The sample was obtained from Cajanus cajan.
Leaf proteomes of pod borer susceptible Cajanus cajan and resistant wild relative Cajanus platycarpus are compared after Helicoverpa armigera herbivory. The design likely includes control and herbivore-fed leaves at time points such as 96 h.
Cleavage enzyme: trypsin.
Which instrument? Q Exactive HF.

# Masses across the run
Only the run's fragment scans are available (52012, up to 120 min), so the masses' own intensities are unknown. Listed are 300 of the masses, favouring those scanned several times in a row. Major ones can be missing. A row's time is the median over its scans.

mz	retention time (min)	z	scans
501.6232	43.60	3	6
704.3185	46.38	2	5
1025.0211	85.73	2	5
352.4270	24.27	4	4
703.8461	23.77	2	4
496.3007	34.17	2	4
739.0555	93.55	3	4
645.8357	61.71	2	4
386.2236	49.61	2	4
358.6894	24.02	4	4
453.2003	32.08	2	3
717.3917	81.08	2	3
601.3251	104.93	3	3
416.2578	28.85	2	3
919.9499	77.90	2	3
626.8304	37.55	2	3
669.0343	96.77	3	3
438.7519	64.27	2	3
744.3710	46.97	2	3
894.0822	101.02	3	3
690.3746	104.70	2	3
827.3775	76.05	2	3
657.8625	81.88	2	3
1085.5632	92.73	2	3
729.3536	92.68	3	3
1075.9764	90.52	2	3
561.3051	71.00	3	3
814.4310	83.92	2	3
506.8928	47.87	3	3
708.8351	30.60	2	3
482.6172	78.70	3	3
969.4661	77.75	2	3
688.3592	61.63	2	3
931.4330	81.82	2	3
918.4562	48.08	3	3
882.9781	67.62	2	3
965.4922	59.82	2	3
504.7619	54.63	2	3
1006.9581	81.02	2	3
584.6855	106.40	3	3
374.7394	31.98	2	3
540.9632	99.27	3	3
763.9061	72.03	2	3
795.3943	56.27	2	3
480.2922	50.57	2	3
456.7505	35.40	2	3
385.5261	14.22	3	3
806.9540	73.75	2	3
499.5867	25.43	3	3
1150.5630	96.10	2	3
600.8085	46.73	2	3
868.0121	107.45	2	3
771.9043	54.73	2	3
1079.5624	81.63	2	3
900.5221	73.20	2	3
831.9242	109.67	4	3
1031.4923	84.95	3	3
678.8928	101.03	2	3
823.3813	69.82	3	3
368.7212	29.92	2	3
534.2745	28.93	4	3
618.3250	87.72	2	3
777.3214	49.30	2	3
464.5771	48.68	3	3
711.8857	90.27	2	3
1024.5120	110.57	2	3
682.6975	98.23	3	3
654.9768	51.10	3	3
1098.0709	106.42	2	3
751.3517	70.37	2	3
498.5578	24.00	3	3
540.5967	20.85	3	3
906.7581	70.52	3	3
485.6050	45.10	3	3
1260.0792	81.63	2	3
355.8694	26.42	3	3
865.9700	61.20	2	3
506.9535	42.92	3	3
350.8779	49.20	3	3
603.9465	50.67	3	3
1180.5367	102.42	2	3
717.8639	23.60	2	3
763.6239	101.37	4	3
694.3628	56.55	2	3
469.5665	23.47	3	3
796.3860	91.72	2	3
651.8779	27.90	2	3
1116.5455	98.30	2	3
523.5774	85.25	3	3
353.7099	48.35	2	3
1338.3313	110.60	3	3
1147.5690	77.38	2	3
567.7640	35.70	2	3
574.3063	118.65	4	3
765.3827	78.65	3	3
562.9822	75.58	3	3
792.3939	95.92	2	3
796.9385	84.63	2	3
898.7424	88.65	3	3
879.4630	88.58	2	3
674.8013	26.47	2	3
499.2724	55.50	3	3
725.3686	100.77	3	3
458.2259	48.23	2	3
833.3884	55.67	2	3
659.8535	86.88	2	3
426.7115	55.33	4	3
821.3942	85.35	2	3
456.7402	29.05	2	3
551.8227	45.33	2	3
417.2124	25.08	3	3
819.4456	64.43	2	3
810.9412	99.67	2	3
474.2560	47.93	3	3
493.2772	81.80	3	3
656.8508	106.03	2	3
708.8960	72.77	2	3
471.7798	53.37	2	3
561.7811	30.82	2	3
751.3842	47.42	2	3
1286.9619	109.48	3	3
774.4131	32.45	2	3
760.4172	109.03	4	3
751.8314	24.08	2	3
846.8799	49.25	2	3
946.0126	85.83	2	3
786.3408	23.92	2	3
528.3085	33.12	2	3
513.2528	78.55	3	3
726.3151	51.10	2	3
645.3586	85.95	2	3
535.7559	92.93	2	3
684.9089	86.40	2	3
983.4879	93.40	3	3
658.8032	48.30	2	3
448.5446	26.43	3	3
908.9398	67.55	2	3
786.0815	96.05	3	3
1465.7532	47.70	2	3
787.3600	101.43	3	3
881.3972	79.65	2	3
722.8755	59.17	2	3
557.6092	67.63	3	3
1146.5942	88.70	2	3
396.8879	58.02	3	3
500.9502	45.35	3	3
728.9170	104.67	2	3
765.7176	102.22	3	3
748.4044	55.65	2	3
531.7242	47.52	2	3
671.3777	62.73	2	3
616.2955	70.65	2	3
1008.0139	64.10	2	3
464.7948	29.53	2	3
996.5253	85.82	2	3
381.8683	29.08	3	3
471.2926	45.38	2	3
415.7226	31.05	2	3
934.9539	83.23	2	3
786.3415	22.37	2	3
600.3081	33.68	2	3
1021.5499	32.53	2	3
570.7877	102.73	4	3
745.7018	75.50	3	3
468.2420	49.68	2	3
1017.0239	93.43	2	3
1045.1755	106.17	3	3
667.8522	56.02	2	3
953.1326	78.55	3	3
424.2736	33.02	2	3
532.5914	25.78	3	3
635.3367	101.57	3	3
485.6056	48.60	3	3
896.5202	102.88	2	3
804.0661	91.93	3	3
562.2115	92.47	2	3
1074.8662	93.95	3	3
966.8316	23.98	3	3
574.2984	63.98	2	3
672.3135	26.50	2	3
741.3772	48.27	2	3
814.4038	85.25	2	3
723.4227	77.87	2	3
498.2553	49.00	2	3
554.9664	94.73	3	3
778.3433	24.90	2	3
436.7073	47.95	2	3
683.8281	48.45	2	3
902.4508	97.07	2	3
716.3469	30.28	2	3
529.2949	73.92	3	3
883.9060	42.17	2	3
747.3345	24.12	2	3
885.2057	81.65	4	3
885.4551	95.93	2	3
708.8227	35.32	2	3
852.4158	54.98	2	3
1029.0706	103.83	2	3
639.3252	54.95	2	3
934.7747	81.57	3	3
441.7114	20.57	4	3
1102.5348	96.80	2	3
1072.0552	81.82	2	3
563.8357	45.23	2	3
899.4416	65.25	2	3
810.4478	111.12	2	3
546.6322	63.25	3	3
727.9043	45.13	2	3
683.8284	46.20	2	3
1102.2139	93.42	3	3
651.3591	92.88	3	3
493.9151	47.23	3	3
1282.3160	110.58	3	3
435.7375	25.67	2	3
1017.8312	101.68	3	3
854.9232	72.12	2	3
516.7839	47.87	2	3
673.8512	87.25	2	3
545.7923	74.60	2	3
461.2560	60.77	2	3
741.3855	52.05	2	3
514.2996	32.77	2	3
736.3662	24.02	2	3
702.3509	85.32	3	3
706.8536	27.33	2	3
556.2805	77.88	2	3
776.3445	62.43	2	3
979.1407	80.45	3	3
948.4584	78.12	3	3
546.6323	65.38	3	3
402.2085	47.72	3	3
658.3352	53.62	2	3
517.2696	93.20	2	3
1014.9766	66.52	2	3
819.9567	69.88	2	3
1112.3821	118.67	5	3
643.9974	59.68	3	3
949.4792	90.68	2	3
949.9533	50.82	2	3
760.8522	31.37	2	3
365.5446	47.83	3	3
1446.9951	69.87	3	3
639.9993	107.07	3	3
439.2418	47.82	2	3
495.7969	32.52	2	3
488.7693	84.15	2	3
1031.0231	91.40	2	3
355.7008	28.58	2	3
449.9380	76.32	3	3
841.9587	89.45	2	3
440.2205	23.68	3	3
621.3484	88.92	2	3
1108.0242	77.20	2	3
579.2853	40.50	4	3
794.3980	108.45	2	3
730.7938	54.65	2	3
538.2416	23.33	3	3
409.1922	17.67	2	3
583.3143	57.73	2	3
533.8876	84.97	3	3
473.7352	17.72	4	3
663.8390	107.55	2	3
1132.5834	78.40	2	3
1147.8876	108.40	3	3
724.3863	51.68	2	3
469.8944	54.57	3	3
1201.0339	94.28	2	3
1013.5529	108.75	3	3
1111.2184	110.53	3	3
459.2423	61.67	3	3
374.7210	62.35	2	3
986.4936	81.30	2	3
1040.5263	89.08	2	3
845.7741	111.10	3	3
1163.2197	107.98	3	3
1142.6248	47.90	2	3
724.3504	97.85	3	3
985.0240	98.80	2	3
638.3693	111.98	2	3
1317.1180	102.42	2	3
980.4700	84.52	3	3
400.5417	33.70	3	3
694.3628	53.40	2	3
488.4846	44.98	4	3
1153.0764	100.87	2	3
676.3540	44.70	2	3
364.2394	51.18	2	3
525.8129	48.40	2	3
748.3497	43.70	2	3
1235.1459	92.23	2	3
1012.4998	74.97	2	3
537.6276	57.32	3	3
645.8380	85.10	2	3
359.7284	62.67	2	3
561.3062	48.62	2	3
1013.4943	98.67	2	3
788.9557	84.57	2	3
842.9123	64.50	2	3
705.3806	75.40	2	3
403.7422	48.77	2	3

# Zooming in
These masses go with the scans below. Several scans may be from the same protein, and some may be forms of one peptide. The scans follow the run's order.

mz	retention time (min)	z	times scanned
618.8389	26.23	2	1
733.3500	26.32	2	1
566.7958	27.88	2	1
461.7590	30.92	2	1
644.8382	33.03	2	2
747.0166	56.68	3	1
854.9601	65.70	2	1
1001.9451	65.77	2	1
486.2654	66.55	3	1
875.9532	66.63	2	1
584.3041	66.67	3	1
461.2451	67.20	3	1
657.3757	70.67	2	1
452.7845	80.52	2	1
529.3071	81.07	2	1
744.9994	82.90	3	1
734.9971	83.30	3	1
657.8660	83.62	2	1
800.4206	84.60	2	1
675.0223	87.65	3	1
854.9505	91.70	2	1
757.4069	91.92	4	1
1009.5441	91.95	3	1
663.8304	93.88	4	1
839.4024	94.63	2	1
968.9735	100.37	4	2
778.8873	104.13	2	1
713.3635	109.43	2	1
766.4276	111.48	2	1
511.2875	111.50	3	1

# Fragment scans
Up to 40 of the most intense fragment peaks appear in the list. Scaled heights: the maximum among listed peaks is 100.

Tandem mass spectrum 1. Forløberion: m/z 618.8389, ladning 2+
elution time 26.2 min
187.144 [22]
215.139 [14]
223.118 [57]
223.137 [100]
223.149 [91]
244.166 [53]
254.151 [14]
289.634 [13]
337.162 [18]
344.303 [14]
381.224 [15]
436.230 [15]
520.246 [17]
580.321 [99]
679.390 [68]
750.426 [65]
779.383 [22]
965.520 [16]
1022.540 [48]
Explained peaks: 187.144 is a2, 215.139 is b2, 244.166 is y2, 254.151 is b3-H2O, 337.162 is internal AGAH, 381.224 is y3, 580.321 is y6, 679.390 is y7, 750.426 is y8, 965.520 is y10, 1022.540 is y11
Proposed sequence: LTGSQAVAGAHPK
Probability correct: 99%

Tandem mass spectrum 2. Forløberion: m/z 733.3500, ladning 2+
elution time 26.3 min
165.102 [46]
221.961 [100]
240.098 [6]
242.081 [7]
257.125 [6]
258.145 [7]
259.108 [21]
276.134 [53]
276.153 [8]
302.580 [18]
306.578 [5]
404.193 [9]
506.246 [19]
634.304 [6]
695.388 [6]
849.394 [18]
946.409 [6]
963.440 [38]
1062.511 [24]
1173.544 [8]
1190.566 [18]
Explained peaks: 257.125 is internal QQ, 258.145 is y2-H2O, 259.108 is b2-NH3, 276.134 is b2, 276.153 is y2, 404.193 is b3, 506.246 is y4, 634.304 is y5, 849.394 is y7, 946.409 is y8-NH3, 963.440 is y8, 1062.511 is y9, 1173.544 is y10-NH3
Proposed sequence: FQQVNSQQTEEK
Probability correct: 99%

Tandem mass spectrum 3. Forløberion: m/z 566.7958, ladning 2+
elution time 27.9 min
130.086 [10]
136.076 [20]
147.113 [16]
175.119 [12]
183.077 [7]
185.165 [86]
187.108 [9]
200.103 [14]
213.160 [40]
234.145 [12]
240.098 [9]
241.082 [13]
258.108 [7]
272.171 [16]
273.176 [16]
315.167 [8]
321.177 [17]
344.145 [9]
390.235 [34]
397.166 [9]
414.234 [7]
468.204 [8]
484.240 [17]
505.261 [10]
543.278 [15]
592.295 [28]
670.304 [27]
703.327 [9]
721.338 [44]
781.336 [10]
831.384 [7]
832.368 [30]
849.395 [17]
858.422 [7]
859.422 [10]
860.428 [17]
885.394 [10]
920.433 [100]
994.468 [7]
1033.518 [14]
Explained peaks: 130.086 is y1-NH3, 147.113 is y1, 185.165 is a2, 187.108 is internal SV, 200.103 is internal AQ, 213.160 is b2, 240.098 is internal QE-H2O, 258.108 is internal QE, 390.235 is y4, 505.261 is y5, 592.295 is y6, 703.327 is y7-H2O, 721.338 is y7, 831.384 is y8-H2O, 832.368 is y8-NH3, 849.395 is y8, 920.433 is y9, 1033.518 is y10
Proposed sequence: VLAQESDGSVK
Probability correct: 99%
Likely interfering peptide: AKDVEVQEQGEYSSK/3 at m/z 566.27, with 234.145 is y2, 315.167 is b3, 321.177 is y3, 414.234 is b4, 484.240 is y4, 543.278 is b5, 670.304 is y6

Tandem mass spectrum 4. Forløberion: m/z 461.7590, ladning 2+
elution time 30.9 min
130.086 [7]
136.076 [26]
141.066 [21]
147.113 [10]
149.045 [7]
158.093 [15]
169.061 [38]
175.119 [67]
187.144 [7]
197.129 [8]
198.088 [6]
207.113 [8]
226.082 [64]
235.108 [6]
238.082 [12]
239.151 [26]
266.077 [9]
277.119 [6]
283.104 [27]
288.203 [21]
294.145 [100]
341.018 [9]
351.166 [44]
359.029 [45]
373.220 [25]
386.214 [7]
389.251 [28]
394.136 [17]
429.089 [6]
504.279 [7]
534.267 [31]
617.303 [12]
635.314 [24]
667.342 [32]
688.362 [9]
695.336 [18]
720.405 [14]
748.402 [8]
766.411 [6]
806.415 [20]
Explained peaks: 136.076 is Imm-Y, 158.093 is y1-NH3, 175.119 is y1, 239.151 is b2-NH3, 288.203 is y2, 389.251 is y3, 504.279 is y4, 534.267 is b4, 617.303 is b5-H2O, 635.314 is b5, 667.342 is y5, 720.405 is a6, 748.402 is b6, 806.415 is y6-NH3
Proposed sequence: VRYDTLR
Probability correct: 90%

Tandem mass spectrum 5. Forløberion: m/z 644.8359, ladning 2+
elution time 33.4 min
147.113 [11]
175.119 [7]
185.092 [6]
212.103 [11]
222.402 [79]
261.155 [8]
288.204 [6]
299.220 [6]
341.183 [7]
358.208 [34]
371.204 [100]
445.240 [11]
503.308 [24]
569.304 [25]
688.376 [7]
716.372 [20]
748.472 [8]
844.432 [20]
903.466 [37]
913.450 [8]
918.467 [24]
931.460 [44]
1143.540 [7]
Explained peaks: 147.113 is y1, 185.092 is internal SP, 212.103 is internal PN, 261.155 is y2, 341.183 is y3-NH3, 358.208 is y3, 371.204 is b3, 445.240 is y4, 569.304 is b5, 688.376 is a6, 716.372 is b6, 844.432 is b7, 903.466 is a8, 913.450 is b8-H2O, 918.467 is y8, 931.460 is b8
Proposed sequence: RVDPTFQSPNK
Probability correct: 99%

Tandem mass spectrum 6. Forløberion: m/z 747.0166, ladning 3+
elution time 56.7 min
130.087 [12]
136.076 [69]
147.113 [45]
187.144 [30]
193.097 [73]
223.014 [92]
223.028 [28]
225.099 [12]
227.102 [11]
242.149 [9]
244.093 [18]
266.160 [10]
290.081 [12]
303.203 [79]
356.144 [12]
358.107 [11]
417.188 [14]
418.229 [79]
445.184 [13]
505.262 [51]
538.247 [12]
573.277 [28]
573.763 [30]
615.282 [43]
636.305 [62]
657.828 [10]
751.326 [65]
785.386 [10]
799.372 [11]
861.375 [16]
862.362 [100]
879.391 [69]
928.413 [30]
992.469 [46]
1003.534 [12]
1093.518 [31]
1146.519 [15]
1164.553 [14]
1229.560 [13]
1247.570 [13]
Explained peaks: 130.087 is y1-NH3, 136.076 is Imm-Y, 147.113 is y1, 193.097 is a2, 225.099 is internal SH, 227.102 is internal PE, 242.149 is internal IQ, 244.093 is internal QD, 266.160 is internal HK, 303.203 is y3, 356.144 is internal PEE, 417.188 is a4, 418.229 is y4, 445.184 is b4, 505.262 is y5, 538.247 is b9++, 573.277 is b5, 573.763 is b10++, 615.282 is b11-H2O++, 636.305 is y6, 751.326 is y7, 799.372 is b7, 861.375 is y8-H2O, 862.362 is y8-NH3, 879.391 is y8, 928.413 is b8, 992.469 is y9, 1093.518 is y10, 1146.519 is b10, 1164.553 is y11, 1229.560 is b11-H2O, 1247.570 is b11
Proposed sequence: GYSHKPEEFATIQDMSN(deam)GVK
Probability correct: 99%

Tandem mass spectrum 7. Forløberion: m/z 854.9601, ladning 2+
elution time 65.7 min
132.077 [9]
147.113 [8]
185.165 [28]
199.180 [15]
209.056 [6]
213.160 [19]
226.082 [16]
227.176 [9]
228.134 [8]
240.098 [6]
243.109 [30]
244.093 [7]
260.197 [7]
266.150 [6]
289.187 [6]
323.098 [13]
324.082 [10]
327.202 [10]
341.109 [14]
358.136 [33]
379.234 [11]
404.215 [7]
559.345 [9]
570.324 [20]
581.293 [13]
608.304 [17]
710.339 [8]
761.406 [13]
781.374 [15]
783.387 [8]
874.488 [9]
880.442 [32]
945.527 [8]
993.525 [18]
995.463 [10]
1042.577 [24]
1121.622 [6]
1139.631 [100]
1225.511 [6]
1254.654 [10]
Explained peaks: 147.113 is y1, 185.165 is a2, 213.160 is b2, 228.134 is internal IN, 243.109 is internal NQ, 244.093 is internal QD, 260.197 is y2, 266.150 is internal PPA, 327.202 is b3, 358.136 is internal NQD, 379.234 is internal PPAL, 559.345 is y5, 570.324 is y11++, 581.293 is internal PPALSD, 761.406 is y7, 874.488 is y8, 945.527 is y9, 1042.577 is y10, 1121.622 is y11-H2O, 1139.631 is y11, 1254.654 is y12
Proposed sequence: VINQDPPALSDEAVIK
Probability correct: 99%

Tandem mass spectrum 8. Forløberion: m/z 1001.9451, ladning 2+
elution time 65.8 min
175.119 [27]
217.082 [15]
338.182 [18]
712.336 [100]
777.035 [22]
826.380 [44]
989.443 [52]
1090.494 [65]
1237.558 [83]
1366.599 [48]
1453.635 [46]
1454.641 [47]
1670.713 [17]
Explained peaks: 175.119 is y1, 217.082 is internal DT, 712.336 is y6, 826.380 is y7, 989.443 is y8, 1090.494 is y9, 1237.558 is y10, 1366.599 is y11, 1453.635 is y12, 1454.641 is y12 13C
Proposed sequence: YGLDTSEFTYNPSESHR
Probability correct: 99%

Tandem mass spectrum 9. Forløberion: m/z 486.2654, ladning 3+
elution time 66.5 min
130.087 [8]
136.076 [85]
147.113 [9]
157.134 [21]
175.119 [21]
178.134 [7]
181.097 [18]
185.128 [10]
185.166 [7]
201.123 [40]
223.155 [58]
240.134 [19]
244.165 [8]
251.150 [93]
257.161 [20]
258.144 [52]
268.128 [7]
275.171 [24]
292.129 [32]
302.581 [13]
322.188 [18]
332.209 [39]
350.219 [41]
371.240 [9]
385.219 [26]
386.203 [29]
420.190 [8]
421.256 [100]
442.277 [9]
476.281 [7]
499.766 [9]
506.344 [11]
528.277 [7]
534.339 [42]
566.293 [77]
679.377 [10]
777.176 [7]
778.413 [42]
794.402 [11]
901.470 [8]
Explained peaks: 130.087 is y1-NH3, 136.076 is Imm-Y, 147.113 is y1, 157.134 is internal AL-CO, 185.128 is internal AL, 223.155 is a2, 251.150 is b2, 257.161 is y2-H2O, 258.144 is y2-NH3, 275.171 is y2, 292.129 is internal YQ, 332.209 is b3-H2O, 350.219 is b3, 385.219 is y3-H2O, 386.203 is y3-NH3, 420.190 is internal YQQ, 421.256 is b4, 506.344 is a5, 534.339 is b5, 566.293 is y4, 679.377 is y5, 778.413 is b7, 794.402 is y6
Proposed sequence: HLVALEDIYQQK
Probability correct: 99%

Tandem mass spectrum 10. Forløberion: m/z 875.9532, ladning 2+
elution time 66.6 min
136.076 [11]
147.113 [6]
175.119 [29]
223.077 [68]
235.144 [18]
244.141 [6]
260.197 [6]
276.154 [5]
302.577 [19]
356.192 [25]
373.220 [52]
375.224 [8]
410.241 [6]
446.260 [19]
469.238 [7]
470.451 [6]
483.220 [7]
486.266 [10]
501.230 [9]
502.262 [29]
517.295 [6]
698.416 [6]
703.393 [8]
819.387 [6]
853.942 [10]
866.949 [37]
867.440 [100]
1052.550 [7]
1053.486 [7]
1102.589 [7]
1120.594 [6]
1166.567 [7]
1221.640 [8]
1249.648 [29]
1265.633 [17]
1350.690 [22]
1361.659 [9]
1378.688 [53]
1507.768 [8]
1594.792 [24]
Explained peaks: 175.119 is y1, 244.141 is b2, 356.192 is y3-NH3, 373.220 is y3, 469.238 is b4-NH3, 486.266 is b4, 502.262 is y4, 517.295 is b9++, 698.416 is b6, 819.387 is y7, 866.949 is parent-H2O++, 867.440 is parent-NH3++, 1053.486 is y9, 1102.589 is b10-H2O, 1120.594 is b10, 1166.567 is y10, 1249.648 is b11, 1265.633 is y11, 1350.690 is a12, 1361.659 is b12-NH3, 1378.688 is b12, 1507.768 is y13, 1594.792 is y14
Proposed sequence: RSLEVISFTSEEPTR
Probability correct: 99%

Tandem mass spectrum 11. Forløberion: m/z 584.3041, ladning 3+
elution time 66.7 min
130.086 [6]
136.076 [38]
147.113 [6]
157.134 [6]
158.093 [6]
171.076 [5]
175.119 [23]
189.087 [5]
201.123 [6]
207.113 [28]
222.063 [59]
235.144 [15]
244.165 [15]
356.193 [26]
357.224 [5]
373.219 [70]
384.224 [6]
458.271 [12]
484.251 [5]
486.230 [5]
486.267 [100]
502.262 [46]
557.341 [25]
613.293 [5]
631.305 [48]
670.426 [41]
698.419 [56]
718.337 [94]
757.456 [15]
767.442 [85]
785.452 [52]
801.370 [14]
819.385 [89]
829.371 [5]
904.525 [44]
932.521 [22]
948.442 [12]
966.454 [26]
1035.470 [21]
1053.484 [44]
The same neutral mass as scan 10, at another charge and at about the same time. Recurring here: that scan's b4, b6, y1, y3, y4, y7 and y9.
Explained peaks: 158.093 is y1-NH3, 171.076 is internal TS-H2O, 175.119 is y1, 189.087 is internal TS, 201.123 is internal SL, 356.193 is y3-NH3, 357.224 is b3, 373.219 is y3, 384.224 is b7-H2O++, 458.271 is a4, 484.251 is y4-H2O, 486.267 is b4, 502.262 is y4, 613.293 is y5-H2O, 631.305 is y5, 670.426 is a6, 698.419 is b6, 718.337 is y6, 757.456 is a7, 767.442 is b7-H2O, 785.452 is b7, 801.370 is y7-H2O, 819.385 is y7, 904.525 is a8, 932.521 is b8, 948.442 is y8-H2O, 966.454 is y8, 1035.470 is y9-H2O, 1053.484 is y9
Proposed sequence: RSLEVISFTSEEPTR
Probability correct: 99%

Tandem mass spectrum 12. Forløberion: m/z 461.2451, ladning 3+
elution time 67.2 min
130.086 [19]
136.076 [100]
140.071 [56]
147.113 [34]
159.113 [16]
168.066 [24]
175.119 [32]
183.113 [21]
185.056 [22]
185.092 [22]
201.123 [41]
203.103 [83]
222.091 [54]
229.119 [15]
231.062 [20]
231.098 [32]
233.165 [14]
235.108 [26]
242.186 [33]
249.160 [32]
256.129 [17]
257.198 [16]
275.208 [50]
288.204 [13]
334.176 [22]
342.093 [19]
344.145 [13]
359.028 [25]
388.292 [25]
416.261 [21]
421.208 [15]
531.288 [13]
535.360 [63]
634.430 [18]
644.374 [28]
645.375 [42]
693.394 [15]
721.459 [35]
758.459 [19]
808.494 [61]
Explained peaks: 130.086 is y1-NH3, 147.113 is y1, 203.103 is a2, 231.098 is b2, 257.198 is y2-H2O, 275.208 is y2, 334.176 is internal SVF, 344.145 is internal DDL, 388.292 is y3, 421.208 is internal SSVF, 535.360 is y4, 634.430 is y5, 721.459 is y6, 808.494 is y7
Proposed sequence: TEDDLSSVFLKK
Probability correct: 99%

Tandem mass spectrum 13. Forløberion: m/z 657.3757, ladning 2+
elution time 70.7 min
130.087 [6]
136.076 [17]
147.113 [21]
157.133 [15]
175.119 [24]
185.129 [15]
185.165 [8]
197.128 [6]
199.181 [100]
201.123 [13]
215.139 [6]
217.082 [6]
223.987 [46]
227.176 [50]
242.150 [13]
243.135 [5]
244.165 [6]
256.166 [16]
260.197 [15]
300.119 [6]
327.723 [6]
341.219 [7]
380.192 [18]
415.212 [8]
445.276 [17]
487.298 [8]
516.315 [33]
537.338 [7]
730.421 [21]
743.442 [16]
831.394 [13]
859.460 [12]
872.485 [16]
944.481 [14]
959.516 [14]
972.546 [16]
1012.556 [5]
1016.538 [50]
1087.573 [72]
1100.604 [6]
Explained peaks: 130.087 is y1-NH3, 147.113 is y1, 157.133 is internal LA-CO, 185.129 is internal LA, 199.181 is a2, 217.082 is internal SE, 227.176 is b2, 242.150 is internal LAG, 260.197 is y2, 445.276 is y4, 516.315 is y5, 743.442 is y7, 872.485 is y8, 959.516 is y9, 1016.538 is y10, 1087.573 is y11
Proposed sequence: LLAGSENLANALK
Probability correct: 99%

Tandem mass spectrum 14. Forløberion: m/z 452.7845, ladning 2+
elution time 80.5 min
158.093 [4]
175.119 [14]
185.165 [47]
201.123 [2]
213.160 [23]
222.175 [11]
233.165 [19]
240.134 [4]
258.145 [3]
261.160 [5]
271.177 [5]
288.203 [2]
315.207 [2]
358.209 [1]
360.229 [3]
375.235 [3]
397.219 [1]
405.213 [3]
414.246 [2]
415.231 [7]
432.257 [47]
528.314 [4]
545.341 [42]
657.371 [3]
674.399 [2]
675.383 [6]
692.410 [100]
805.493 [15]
Explained peaks: 158.093 is y1-NH3, 175.119 is y1, 185.165 is a2, 201.123 is internal SL, 213.160 is b2, 233.165 is internal LF-CO, 240.134 is internal IGS-H2O, 258.145 is internal IGS, 261.160 is internal LF, 271.177 is y2-NH3, 288.203 is y2, 358.209 is y3-NH3, 360.229 is b3, 375.235 is y3, 405.213 is internal FIGS, 414.246 is y4-H2O, 415.231 is y4-NH3, 432.257 is y4, 528.314 is y5-NH3, 545.341 is y5, 674.399 is y6-H2O, 675.383 is y6-NH3, 692.410 is y6, 805.493 is y7
Proposed sequence: VLFIGSLR
Probability correct: 99%

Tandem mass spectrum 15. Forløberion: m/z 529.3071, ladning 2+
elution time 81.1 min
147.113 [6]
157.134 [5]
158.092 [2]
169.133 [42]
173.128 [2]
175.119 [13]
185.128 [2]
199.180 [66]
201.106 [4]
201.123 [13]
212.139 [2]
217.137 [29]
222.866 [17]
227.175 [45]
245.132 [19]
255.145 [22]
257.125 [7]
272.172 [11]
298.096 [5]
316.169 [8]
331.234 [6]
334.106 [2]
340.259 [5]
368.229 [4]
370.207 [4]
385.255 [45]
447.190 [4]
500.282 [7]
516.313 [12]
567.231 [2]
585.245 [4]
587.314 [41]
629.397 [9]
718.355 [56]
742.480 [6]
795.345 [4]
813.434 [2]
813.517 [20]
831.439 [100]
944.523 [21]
Explained peaks: 158.092 is y1-NH3, 175.119 is y1, 199.180 is a2, 217.137 is internal LM-CO, 227.175 is b2, 245.132 is internal LM, 255.145 is y2-NH3, 272.172 is y2, 334.106 is internal MSD, 340.259 is b3, 368.229 is y3-NH3, 385.255 is y3, 447.190 is internal LMSD, 500.282 is y4, 587.314 is y5, 718.355 is y6, 813.434 is y7-H2O, 831.439 is y7, 944.523 is y8
Proposed sequence: ILLMSDLPR
Probability correct: 99%

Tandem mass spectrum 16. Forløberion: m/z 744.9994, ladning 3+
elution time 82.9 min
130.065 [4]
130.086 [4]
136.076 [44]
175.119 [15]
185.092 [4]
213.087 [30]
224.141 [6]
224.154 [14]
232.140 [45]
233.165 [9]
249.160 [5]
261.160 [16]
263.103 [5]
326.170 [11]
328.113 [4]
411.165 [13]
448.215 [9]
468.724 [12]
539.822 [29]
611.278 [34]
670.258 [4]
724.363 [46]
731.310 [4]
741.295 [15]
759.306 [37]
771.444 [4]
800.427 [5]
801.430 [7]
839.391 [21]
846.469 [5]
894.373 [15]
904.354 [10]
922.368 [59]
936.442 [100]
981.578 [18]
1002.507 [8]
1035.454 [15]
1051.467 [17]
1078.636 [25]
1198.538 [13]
Explained peaks: 136.076 is Imm-Y, 175.119 is y1, 185.092 is internal DP-CO, 213.087 is internal DP, 232.140 is y2, 233.165 is internal LF-CO, 261.160 is internal LF, 263.103 is internal FD, 326.170 is internal PDI, 328.113 is internal DPD, 448.215 is y4, 468.724 is y8++, 611.278 is y5, 670.258 is b7-H2O, 724.363 is y6, 731.310 is a8, 741.295 is b8-H2O, 759.306 is b8, 839.391 is y7, 894.373 is a9, 904.354 is b9-H2O, 922.368 is b9, 936.442 is y8, 1035.454 is b10, 1051.467 is y9, 1198.538 is y10
Proposed sequence: FGHGDSSAYLFDPDIYTDGR
Probability correct: 99%

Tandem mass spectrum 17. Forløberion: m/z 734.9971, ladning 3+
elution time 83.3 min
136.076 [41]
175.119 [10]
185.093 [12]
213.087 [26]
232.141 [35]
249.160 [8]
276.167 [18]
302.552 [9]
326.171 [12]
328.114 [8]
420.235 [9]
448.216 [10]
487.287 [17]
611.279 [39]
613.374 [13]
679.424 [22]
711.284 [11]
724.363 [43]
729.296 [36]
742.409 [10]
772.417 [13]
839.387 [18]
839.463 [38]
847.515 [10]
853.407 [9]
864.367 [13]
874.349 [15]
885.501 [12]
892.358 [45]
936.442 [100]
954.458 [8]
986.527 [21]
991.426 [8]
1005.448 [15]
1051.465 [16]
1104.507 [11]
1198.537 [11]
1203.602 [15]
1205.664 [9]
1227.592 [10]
Explained peaks: 136.076 is Imm-Y, 175.119 is y1, 185.093 is internal DP-CO, 213.087 is internal DP, 232.141 is y2, 326.171 is internal PDI, 328.114 is internal DPD, 448.216 is y4, 611.279 is y5, 711.284 is b8-H2O, 724.363 is y6, 729.296 is b8, 839.387 is y7, 864.367 is a9, 874.349 is b9-H2O, 892.358 is b9, 936.442 is y8, 991.426 is y18-NH3++, 1005.448 is b10, 1051.465 is y9, 1198.537 is y10
Proposed sequence: FGHGDGSAYLFDPDIYTDGR
Probability correct: 99%

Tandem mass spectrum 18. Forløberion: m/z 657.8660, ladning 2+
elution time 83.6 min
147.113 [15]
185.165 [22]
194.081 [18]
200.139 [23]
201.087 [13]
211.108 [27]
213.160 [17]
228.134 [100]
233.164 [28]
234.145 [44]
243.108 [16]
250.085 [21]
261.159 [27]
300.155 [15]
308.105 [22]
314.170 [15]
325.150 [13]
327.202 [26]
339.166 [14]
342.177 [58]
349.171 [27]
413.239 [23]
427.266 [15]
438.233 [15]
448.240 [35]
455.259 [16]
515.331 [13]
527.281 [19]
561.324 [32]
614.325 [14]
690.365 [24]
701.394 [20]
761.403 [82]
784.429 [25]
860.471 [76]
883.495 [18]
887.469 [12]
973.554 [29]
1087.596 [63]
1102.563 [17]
Explained peaks: 147.113 is y1, 185.165 is internal LV-CO, 200.139 is a2, 201.087 is internal AE, 211.108 is b2-NH3, 213.160 is internal LV, 228.134 is b2, 234.145 is y2, 243.108 is internal QN, 300.155 is internal VAE, 314.170 is internal AEI, 325.150 is b3-NH3, 327.202 is internal NLV, 342.177 is b3, 349.171 is y3, 413.239 is internal LVAE, 427.266 is a4, 438.233 is b4-NH3, 448.240 is y4, 455.259 is b4, 561.324 is y5, 690.365 is y6, 761.403 is y7, 860.471 is y8, 973.554 is y9, 1087.596 is y10
Proposed sequence: VQNLVAEIVDSK
Probability correct: 99%

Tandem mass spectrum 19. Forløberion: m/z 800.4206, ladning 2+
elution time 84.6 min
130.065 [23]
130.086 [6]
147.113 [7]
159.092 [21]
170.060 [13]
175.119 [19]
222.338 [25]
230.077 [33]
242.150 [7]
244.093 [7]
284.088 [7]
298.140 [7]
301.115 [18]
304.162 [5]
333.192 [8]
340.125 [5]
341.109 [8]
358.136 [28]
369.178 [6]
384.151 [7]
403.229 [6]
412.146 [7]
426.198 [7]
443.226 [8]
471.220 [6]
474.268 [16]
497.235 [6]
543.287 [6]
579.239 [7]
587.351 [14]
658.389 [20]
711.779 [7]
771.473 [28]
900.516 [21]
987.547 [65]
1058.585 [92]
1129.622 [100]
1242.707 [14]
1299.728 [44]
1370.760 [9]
Explained peaks: 175.119 is y1, 230.077 is b2, 242.150 is internal AGL, 244.093 is internal DAG, 284.088 is b3-NH3, 301.115 is b3, 304.162 is y2, 340.125 is b4-H2O, 341.109 is b4-NH3, 358.136 is b4, 403.229 is y3, 443.226 is a5, 471.220 is b5, 474.268 is y4, 587.351 is y5, 658.389 is y6, 771.473 is y7, 900.516 is y8, 987.547 is y9, 1058.585 is y10, 1129.622 is y11, 1242.707 is y12, 1299.728 is y13, 1370.760 is y14
Proposed sequence: NDAGLAASELALAVER
Probability correct: 99%

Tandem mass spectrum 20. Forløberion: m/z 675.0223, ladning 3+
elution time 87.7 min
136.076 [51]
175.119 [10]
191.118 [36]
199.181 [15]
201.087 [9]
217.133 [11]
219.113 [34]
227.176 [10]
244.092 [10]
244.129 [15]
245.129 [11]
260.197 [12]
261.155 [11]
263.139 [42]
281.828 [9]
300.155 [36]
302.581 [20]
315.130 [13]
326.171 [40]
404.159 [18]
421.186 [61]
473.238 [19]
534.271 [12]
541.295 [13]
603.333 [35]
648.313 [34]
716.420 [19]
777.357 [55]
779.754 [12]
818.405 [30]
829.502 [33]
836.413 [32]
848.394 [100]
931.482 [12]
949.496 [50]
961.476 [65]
Explained peaks: 136.076 is Imm-Y, 199.181 is internal LL-CO, 201.087 is internal AE, 227.176 is internal LL, 244.092 is internal EN, 244.129 is y2-NH3, 261.155 is y2, 315.130 is internal AEN, 404.159 is y3-NH3, 421.186 is y3, 534.271 is y4, 648.313 is y5, 777.357 is y6, 818.405 is b8-H2O, 836.413 is b8, 848.394 is y7, 931.482 is b9-H2O, 949.496 is b9, 961.476 is y8
Proposed sequence: ADKLSAYSLLLAENIC(cam)NK
Probability correct: 99%

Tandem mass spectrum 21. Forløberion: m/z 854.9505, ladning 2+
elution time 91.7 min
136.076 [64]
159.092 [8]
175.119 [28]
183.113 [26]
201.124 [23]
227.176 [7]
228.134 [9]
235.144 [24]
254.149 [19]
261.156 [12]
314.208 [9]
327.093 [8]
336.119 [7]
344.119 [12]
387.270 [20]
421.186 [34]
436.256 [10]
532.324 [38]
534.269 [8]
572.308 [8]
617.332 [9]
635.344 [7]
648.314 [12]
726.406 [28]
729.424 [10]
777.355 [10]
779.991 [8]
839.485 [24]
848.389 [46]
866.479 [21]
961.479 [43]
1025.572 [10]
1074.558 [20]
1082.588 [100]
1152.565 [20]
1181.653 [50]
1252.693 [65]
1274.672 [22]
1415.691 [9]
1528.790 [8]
Against scan 20, this peptide measures about 314.16 Da lighter. The peaks in common include that scan's y2, y3, y4, y5, y6, y7 and y8. Moved by the same mass: scan 20's b9 to 635.344 (b6 here).
Explained peaks: 136.076 is Imm-Y, 183.113 is b2-H2O, 201.124 is b2, 254.149 is b3-H2O, 261.156 is y2, 314.208 is internal SLL, 421.186 is y3, 534.269 is y4, 617.332 is b6-H2O, 635.344 is b6, 648.314 is y5, 777.355 is y6, 848.389 is y7, 961.479 is y8, 1074.558 is y9, 1274.672 is y11
Proposed sequence: LSAYSLLLAENIC(cam)NK
Probability correct: 99%

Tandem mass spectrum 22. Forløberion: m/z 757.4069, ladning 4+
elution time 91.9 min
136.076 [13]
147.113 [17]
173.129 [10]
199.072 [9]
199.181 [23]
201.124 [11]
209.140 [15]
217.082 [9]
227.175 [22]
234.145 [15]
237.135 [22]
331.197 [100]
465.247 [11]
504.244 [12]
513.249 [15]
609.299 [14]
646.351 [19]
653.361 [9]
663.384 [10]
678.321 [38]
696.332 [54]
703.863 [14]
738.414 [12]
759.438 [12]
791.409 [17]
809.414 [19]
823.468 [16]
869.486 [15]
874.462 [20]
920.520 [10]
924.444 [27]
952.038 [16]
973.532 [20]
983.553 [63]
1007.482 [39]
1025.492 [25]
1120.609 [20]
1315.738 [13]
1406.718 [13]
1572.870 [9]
Explained peaks: 147.113 is y1, 173.129 is internal SI-CO, 199.072 is internal DT-H2O, 199.181 is internal IL-CO, 201.124 is internal SI, 209.140 is a2, 217.082 is internal DT, 227.175 is internal IL, 234.145 is y2, 237.135 is b2, 331.197 is y3, 465.247 is b4, 504.244 is b10-H2O++, 513.249 is b10++, 609.299 is b6, 678.321 is b7-H2O, 696.332 is b7, 738.414 is y14++, 791.409 is b8-H2O, 809.414 is b8, 823.468 is y16++, 924.444 is b9, 952.038 is y19++, 983.553 is y10, 1007.482 is b10-H2O, 1025.492 is b10, 1120.609 is y11
Proposed sequence: HVLDSGSIDTVGTVGILELHPGAINSIPSK
Probability correct: 99%

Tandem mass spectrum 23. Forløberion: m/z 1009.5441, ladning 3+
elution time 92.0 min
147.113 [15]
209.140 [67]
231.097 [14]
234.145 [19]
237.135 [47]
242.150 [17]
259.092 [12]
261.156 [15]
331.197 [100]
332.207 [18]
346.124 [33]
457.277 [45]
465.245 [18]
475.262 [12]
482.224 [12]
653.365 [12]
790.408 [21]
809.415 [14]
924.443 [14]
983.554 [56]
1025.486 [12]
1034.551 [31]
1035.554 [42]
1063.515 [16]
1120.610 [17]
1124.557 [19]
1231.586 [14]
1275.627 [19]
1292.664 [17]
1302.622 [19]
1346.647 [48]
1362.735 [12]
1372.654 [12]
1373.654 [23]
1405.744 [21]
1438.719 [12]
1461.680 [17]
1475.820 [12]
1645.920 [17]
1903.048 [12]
The same neutral mass as scan 22, in a different charge state and at about the same time. Recurring here: scan 22's b8, b9, b10, y1, y2, y3, y10 and y11.
Explained peaks: 147.113 is y1, 209.140 is a2, 234.145 is y2, 237.135 is b2, 242.150 is internal GAI, 331.197 is y3, 332.207 is b3-H2O, 465.245 is b4, 809.415 is b8, 924.443 is b9, 983.554 is y10, 1025.486 is b10, 1120.610 is y11, 1124.557 is b11, 1362.735 is y13, 1438.719 is b15, 1475.820 is y14, 1645.920 is y16, 1903.048 is y19
Proposed sequence: HVLDSGSIDTVGTVGILELHPGAINSIPSK
Probability correct: 99%

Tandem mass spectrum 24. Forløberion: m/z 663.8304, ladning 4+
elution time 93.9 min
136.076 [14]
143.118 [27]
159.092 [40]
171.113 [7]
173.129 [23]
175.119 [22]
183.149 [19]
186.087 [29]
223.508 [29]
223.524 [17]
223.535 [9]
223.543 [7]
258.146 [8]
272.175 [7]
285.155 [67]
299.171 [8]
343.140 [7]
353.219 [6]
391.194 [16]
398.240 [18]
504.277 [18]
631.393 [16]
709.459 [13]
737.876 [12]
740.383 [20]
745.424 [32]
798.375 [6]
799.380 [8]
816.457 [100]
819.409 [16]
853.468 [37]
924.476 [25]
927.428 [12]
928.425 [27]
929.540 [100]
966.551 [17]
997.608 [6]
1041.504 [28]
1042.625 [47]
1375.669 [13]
Explained peaks: 136.076 is Imm-Y, 143.118 is a2, 159.092 is Imm-W, 171.113 is b2, 258.146 is b3, 353.219 is b4-H2O, 737.876 is y13++, 819.409 is y14++, 924.476 is y16++, 1375.669 is y12
Proposed sequence: GISIMGDMPIYVGYHSADVWANKK
Probability correct: 90%

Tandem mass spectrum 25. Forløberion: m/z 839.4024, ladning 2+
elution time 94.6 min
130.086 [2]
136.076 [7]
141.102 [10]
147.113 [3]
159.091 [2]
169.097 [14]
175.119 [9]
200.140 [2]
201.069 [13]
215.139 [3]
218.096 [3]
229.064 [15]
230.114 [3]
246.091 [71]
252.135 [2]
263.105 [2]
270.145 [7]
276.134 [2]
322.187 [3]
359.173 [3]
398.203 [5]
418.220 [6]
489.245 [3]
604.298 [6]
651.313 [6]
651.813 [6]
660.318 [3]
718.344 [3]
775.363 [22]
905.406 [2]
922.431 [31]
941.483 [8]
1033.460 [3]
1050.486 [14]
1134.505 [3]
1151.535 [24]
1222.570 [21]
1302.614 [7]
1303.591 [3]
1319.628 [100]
Explained peaks: 141.102 is internal PA-CO, 159.091 is Imm-W, 169.097 is internal PA, 175.119 is y1, 218.096 is a2, 229.064 is b2-NH3, 230.114 is internal TQ, 246.091 is b2, 252.135 is internal PAT-H2O, 270.145 is internal PAT, 276.134 is internal QF, 359.173 is b3, 398.203 is internal PATQ, 418.220 is y3, 604.298 is y4, 651.313 is y11-H2O++, 651.813 is y11-H2O++ 13C, 660.318 is y11++, 718.344 is y5, 775.363 is y6, 905.406 is y7-NH3, 922.431 is y7, 1033.460 is y8-NH3, 1050.486 is y8, 1134.505 is y9-NH3, 1151.535 is y9, 1222.570 is y10, 1319.628 is y11
Proposed sequence: MNIPATQFGNWGWR
Probability correct: 99%

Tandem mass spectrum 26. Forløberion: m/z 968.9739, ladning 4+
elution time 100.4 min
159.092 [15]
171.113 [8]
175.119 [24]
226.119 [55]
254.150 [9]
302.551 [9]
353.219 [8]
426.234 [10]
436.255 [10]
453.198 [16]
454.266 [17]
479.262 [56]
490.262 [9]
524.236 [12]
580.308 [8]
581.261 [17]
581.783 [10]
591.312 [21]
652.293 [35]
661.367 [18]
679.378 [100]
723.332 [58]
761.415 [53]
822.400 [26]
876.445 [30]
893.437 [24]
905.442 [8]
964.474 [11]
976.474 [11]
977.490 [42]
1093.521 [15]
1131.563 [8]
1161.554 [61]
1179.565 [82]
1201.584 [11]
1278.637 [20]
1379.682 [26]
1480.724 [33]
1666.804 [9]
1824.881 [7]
Explained peaks: none
Proposed sequence: unidentified

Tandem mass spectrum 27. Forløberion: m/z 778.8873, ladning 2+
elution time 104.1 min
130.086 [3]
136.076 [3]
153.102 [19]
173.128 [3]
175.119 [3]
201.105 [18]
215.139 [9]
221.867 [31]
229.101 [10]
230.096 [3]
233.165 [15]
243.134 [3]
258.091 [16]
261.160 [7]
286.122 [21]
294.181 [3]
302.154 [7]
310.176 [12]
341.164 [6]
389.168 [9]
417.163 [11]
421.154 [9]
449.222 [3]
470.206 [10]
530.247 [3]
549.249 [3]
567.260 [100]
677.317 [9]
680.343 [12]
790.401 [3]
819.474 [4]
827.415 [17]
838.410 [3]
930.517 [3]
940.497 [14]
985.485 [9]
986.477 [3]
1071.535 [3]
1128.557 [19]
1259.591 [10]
Explained peaks: 130.086 is y1-NH3, 136.076 is Imm-Y, 173.128 is a2, 201.105 is internal PM-CO, 229.101 is internal PM, 230.096 is internal PC(cam)-CO, 233.165 is internal IF-CO, 258.091 is internal PC(cam), 261.160 is internal IF, 286.122 is internal PMG, 302.154 is internal GMI, 310.176 is y2, 417.163 is internal PMGM, 421.154 is internal PC(cam)Y, 449.222 is internal GMIF, 470.206 is y3, 530.247 is internal PMGMI, 549.249 is y4-H2O, 567.260 is y4, 677.317 is internal PMGMIF, 680.343 is y5, 827.415 is y6, 940.497 is y7, 1071.535 is y8, 1128.557 is y9, 1259.591 is y10
Proposed sequence: LSPMGMIFIPC(cam)YK
Probability correct: 99%

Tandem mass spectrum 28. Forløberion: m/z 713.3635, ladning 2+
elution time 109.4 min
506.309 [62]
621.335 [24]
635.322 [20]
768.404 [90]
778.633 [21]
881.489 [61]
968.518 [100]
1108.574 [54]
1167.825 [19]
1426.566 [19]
Explained peaks: 506.309 is y4, 621.335 is y5, 635.322 is y11++, 768.404 is y6, 881.489 is y7, 968.518 is y8, 1108.574 is y10-CH4SO
Proposed sequence: VGPGM(ox)SLFDAIFR
Probability correct: 98%

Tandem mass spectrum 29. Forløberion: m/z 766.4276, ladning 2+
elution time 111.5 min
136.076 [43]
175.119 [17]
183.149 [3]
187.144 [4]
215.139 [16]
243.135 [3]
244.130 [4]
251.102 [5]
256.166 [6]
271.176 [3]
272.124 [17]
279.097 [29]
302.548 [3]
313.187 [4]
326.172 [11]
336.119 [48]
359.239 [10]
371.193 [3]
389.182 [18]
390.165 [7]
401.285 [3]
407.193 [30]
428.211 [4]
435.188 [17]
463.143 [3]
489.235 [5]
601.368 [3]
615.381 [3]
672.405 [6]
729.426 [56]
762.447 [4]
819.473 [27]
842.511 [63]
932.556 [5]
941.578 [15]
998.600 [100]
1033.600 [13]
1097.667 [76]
Explained peaks: 136.076 is Imm-Y, 175.119 is y1, 215.139 is internal IE-CO, 243.135 is internal IE, 251.102 is a2, 256.166 is internal GVV, 271.176 is y2-NH3, 272.124 is internal DGV, 279.097 is b2, 313.187 is internal GVVG, 336.119 is b3, 359.239 is y3, 371.193 is internal DGVV, 407.193 is a4, 435.188 is b4, 601.368 is y5, 672.405 is y6, 729.426 is y7, 842.511 is y8, 941.578 is y9, 998.600 is y10, 1097.667 is y11
Proposed sequence: YDGVVGVLGAIEAIR
Probability correct: 99%

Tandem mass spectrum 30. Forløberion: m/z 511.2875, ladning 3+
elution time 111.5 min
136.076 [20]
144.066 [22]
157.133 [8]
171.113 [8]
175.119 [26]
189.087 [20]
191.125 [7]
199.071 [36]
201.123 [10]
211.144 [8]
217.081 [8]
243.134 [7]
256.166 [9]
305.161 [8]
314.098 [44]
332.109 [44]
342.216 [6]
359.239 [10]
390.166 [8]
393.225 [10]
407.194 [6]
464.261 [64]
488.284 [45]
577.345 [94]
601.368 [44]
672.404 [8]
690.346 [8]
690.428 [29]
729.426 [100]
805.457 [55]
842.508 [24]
The same neutral mass as scan 29, in a different charge state and at about the same time. Shared peaks include scan 29's y1, y3, y5, y6, y7 and y8.
Explained peaks: 136.076 is Imm-Y, 175.119 is y1, 256.166 is internal GVV, 342.216 is y3-NH3, 359.239 is y3, 488.284 is y4, 601.368 is y5, 672.404 is y6, 690.346 is b7, 729.426 is y7, 842.508 is y8
Proposed sequence: YDGVVGVLGAIEAIR
Probability correct: 99%
Likely interfering peptide: DTDILAAFR/2 at m/z 511.27, with 217.081 is b2, 332.109 is b3, 393.225 is y3, 464.261 is y4, 577.345 is y5, 690.428 is y6, 805.457 is y7

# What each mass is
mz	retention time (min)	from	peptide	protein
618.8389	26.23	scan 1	LTGSQAVAGAHPK	Protein RETICULATA-RELATED 3, chloroplastic (A0A151U6K2)
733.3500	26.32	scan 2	FQQVNSQQTEEK	Tobamovirus multiplication protein 2A (A0A151TJ11)
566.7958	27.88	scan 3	VLAQESDGSVK	Fasciclin-like arabinogalactan protein 16 (A0A151SQ81)
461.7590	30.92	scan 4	VRYDTLR	Fasciclin-like arabinogalactan protein 16 (A0A151SQ81)
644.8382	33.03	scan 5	RVDPTFQSPNK	Protein RETICULATA-RELATED 3, chloroplastic (A0A151U6K2)
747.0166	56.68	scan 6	GYSHKPEEFATIQDMSN(deam)GVK	Ureidoglycolate hydrolase (A0A151TEL0)
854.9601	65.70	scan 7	VINQDPPALSDEAVIK	Ureidoglycolate hydrolase (A0A151TEL0)
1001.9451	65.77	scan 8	YGLDTSEFTYNPSESHR	Tobamovirus multiplication protein 2A (A0A151TJ11)
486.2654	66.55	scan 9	HLVALEDIYQQK	4-alpha-glucanotransferase (A0A151TQK3)
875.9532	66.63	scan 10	RSLEVISFTSEEPTR	Ureidoglycolate hydrolase (A0A151TEL0)
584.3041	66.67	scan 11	RSLEVISFTSEEPTR	Ureidoglycolate hydrolase (A0A151TEL0)
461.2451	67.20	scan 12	TEDDLSSVFLKK	Ureidoglycolate hydrolase (A0A151TEL0)
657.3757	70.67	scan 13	LLAGSENLANALK	Ureidoglycolate hydrolase (A0A151TEL0)
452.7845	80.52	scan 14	VLFIGSLR	RCK N-terminal domain-containing protein (A0A151U5U9)
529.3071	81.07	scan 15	ILLMSDLPR	RCK N-terminal domain-containing protein (A0A151U5U9)
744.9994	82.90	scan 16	FGHGDSSAYLFDPDIYTDGR	Fasciclin-like arabinogalactan protein 16 (A0A151SQ81)
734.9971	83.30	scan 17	FGHGDGSAYLFDPDIYTDGR	a variant or close relative of Fasciclin-like arabinogalactan protein 16 (A0A151SQ81)
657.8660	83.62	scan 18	VQNLVAEIVDSK	RCK N-terminal domain-containing protein (A0A151U5U9)
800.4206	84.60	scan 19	NDAGLAASELALAVER	Ureidoglycolate hydrolase (A0A151TEL0)
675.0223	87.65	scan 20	ADKLSAYSLLLAENIC(cam)NK	RCK N-terminal domain-containing protein (A0A151U5U9)
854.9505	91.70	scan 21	LSAYSLLLAENIC(cam)NK	RCK N-terminal domain-containing protein (A0A151U5U9)
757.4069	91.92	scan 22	HVLDSGSIDTVGTVGILELHPGAINSIPSK	Ureidoglycolate hydrolase (A0A151TEL0)
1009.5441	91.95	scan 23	HVLDSGSIDTVGTVGILELHPGAINSIPSK	Ureidoglycolate hydrolase (A0A151TEL0)
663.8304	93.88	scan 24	GISIMGDMPIYVGYHSADVWANKK	4-alpha-glucanotransferase (A0A151TQK3)
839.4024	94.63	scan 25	MNIPATQFGNWGWR	4-alpha-glucanotransferase (A0A151TQK3)
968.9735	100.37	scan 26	not assigned	-
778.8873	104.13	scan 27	LSPMGMIFIPC(cam)YK	Ureidoglycolate hydrolase (A0A151TEL0)
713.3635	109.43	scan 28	VGPGM(ox)SLFDAIFR	4-alpha-glucanotransferase (A0A151TQK3)
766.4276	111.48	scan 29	YDGVVGVLGAIEAIR	Ureidoglycolate hydrolase (A0A151TEL0)
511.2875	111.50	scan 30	YDGVVGVLGAIEAIR	Ureidoglycolate hydrolase (A0A151TEL0)

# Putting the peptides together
- Scans 1 and 5: 2 peptides of Protein RETICULATA-RELATED 3, chloroplastic (KK1_007641, A0A151U6K2). These scans cover residues 210-220 and 287-299 of its 302 residues.
- Scans 2 and 8: 2 peptides of Tobamovirus multiplication protein 2A (KK1_013350, A0A151TJ11). These scans cover residues 250-278 of its 284 residues.
- Scans 3, 4, 16 and 17: 4 peptides of Fasciclin-like arabinogalactan protein 16 (KK1_003228, A0A151SQ81) or of its close relatives.
- Scans 6, 7, 10, 11, 12, 13, 19, 22, 23, 27, 29 and 30: 9 peptides of Ureidoglycolate hydrolase (KK1_011704, A0A151TEL0). These scans cover residues 162-176, 187-201, 211-223, 245-256, 312-357, 399-414 and 444-476 of its 488 residues.
- Scans 9, 24, 25 and 28: 4 peptides of 4-alpha-glucanotransferase (KK1_008544, A0A151TQK3). These scans cover residues 235-246, 275-298, 386-398 and 524-537 of its 564 residues.
- Scans 14, 15, 18, 20 and 21: 5 peptides of RCK N-terminal domain-containing protein (KK1_007324, A0A151U5U9). These scans cover residues 235-243, 426-433, 603-620 and 625-636 of its 758 residues.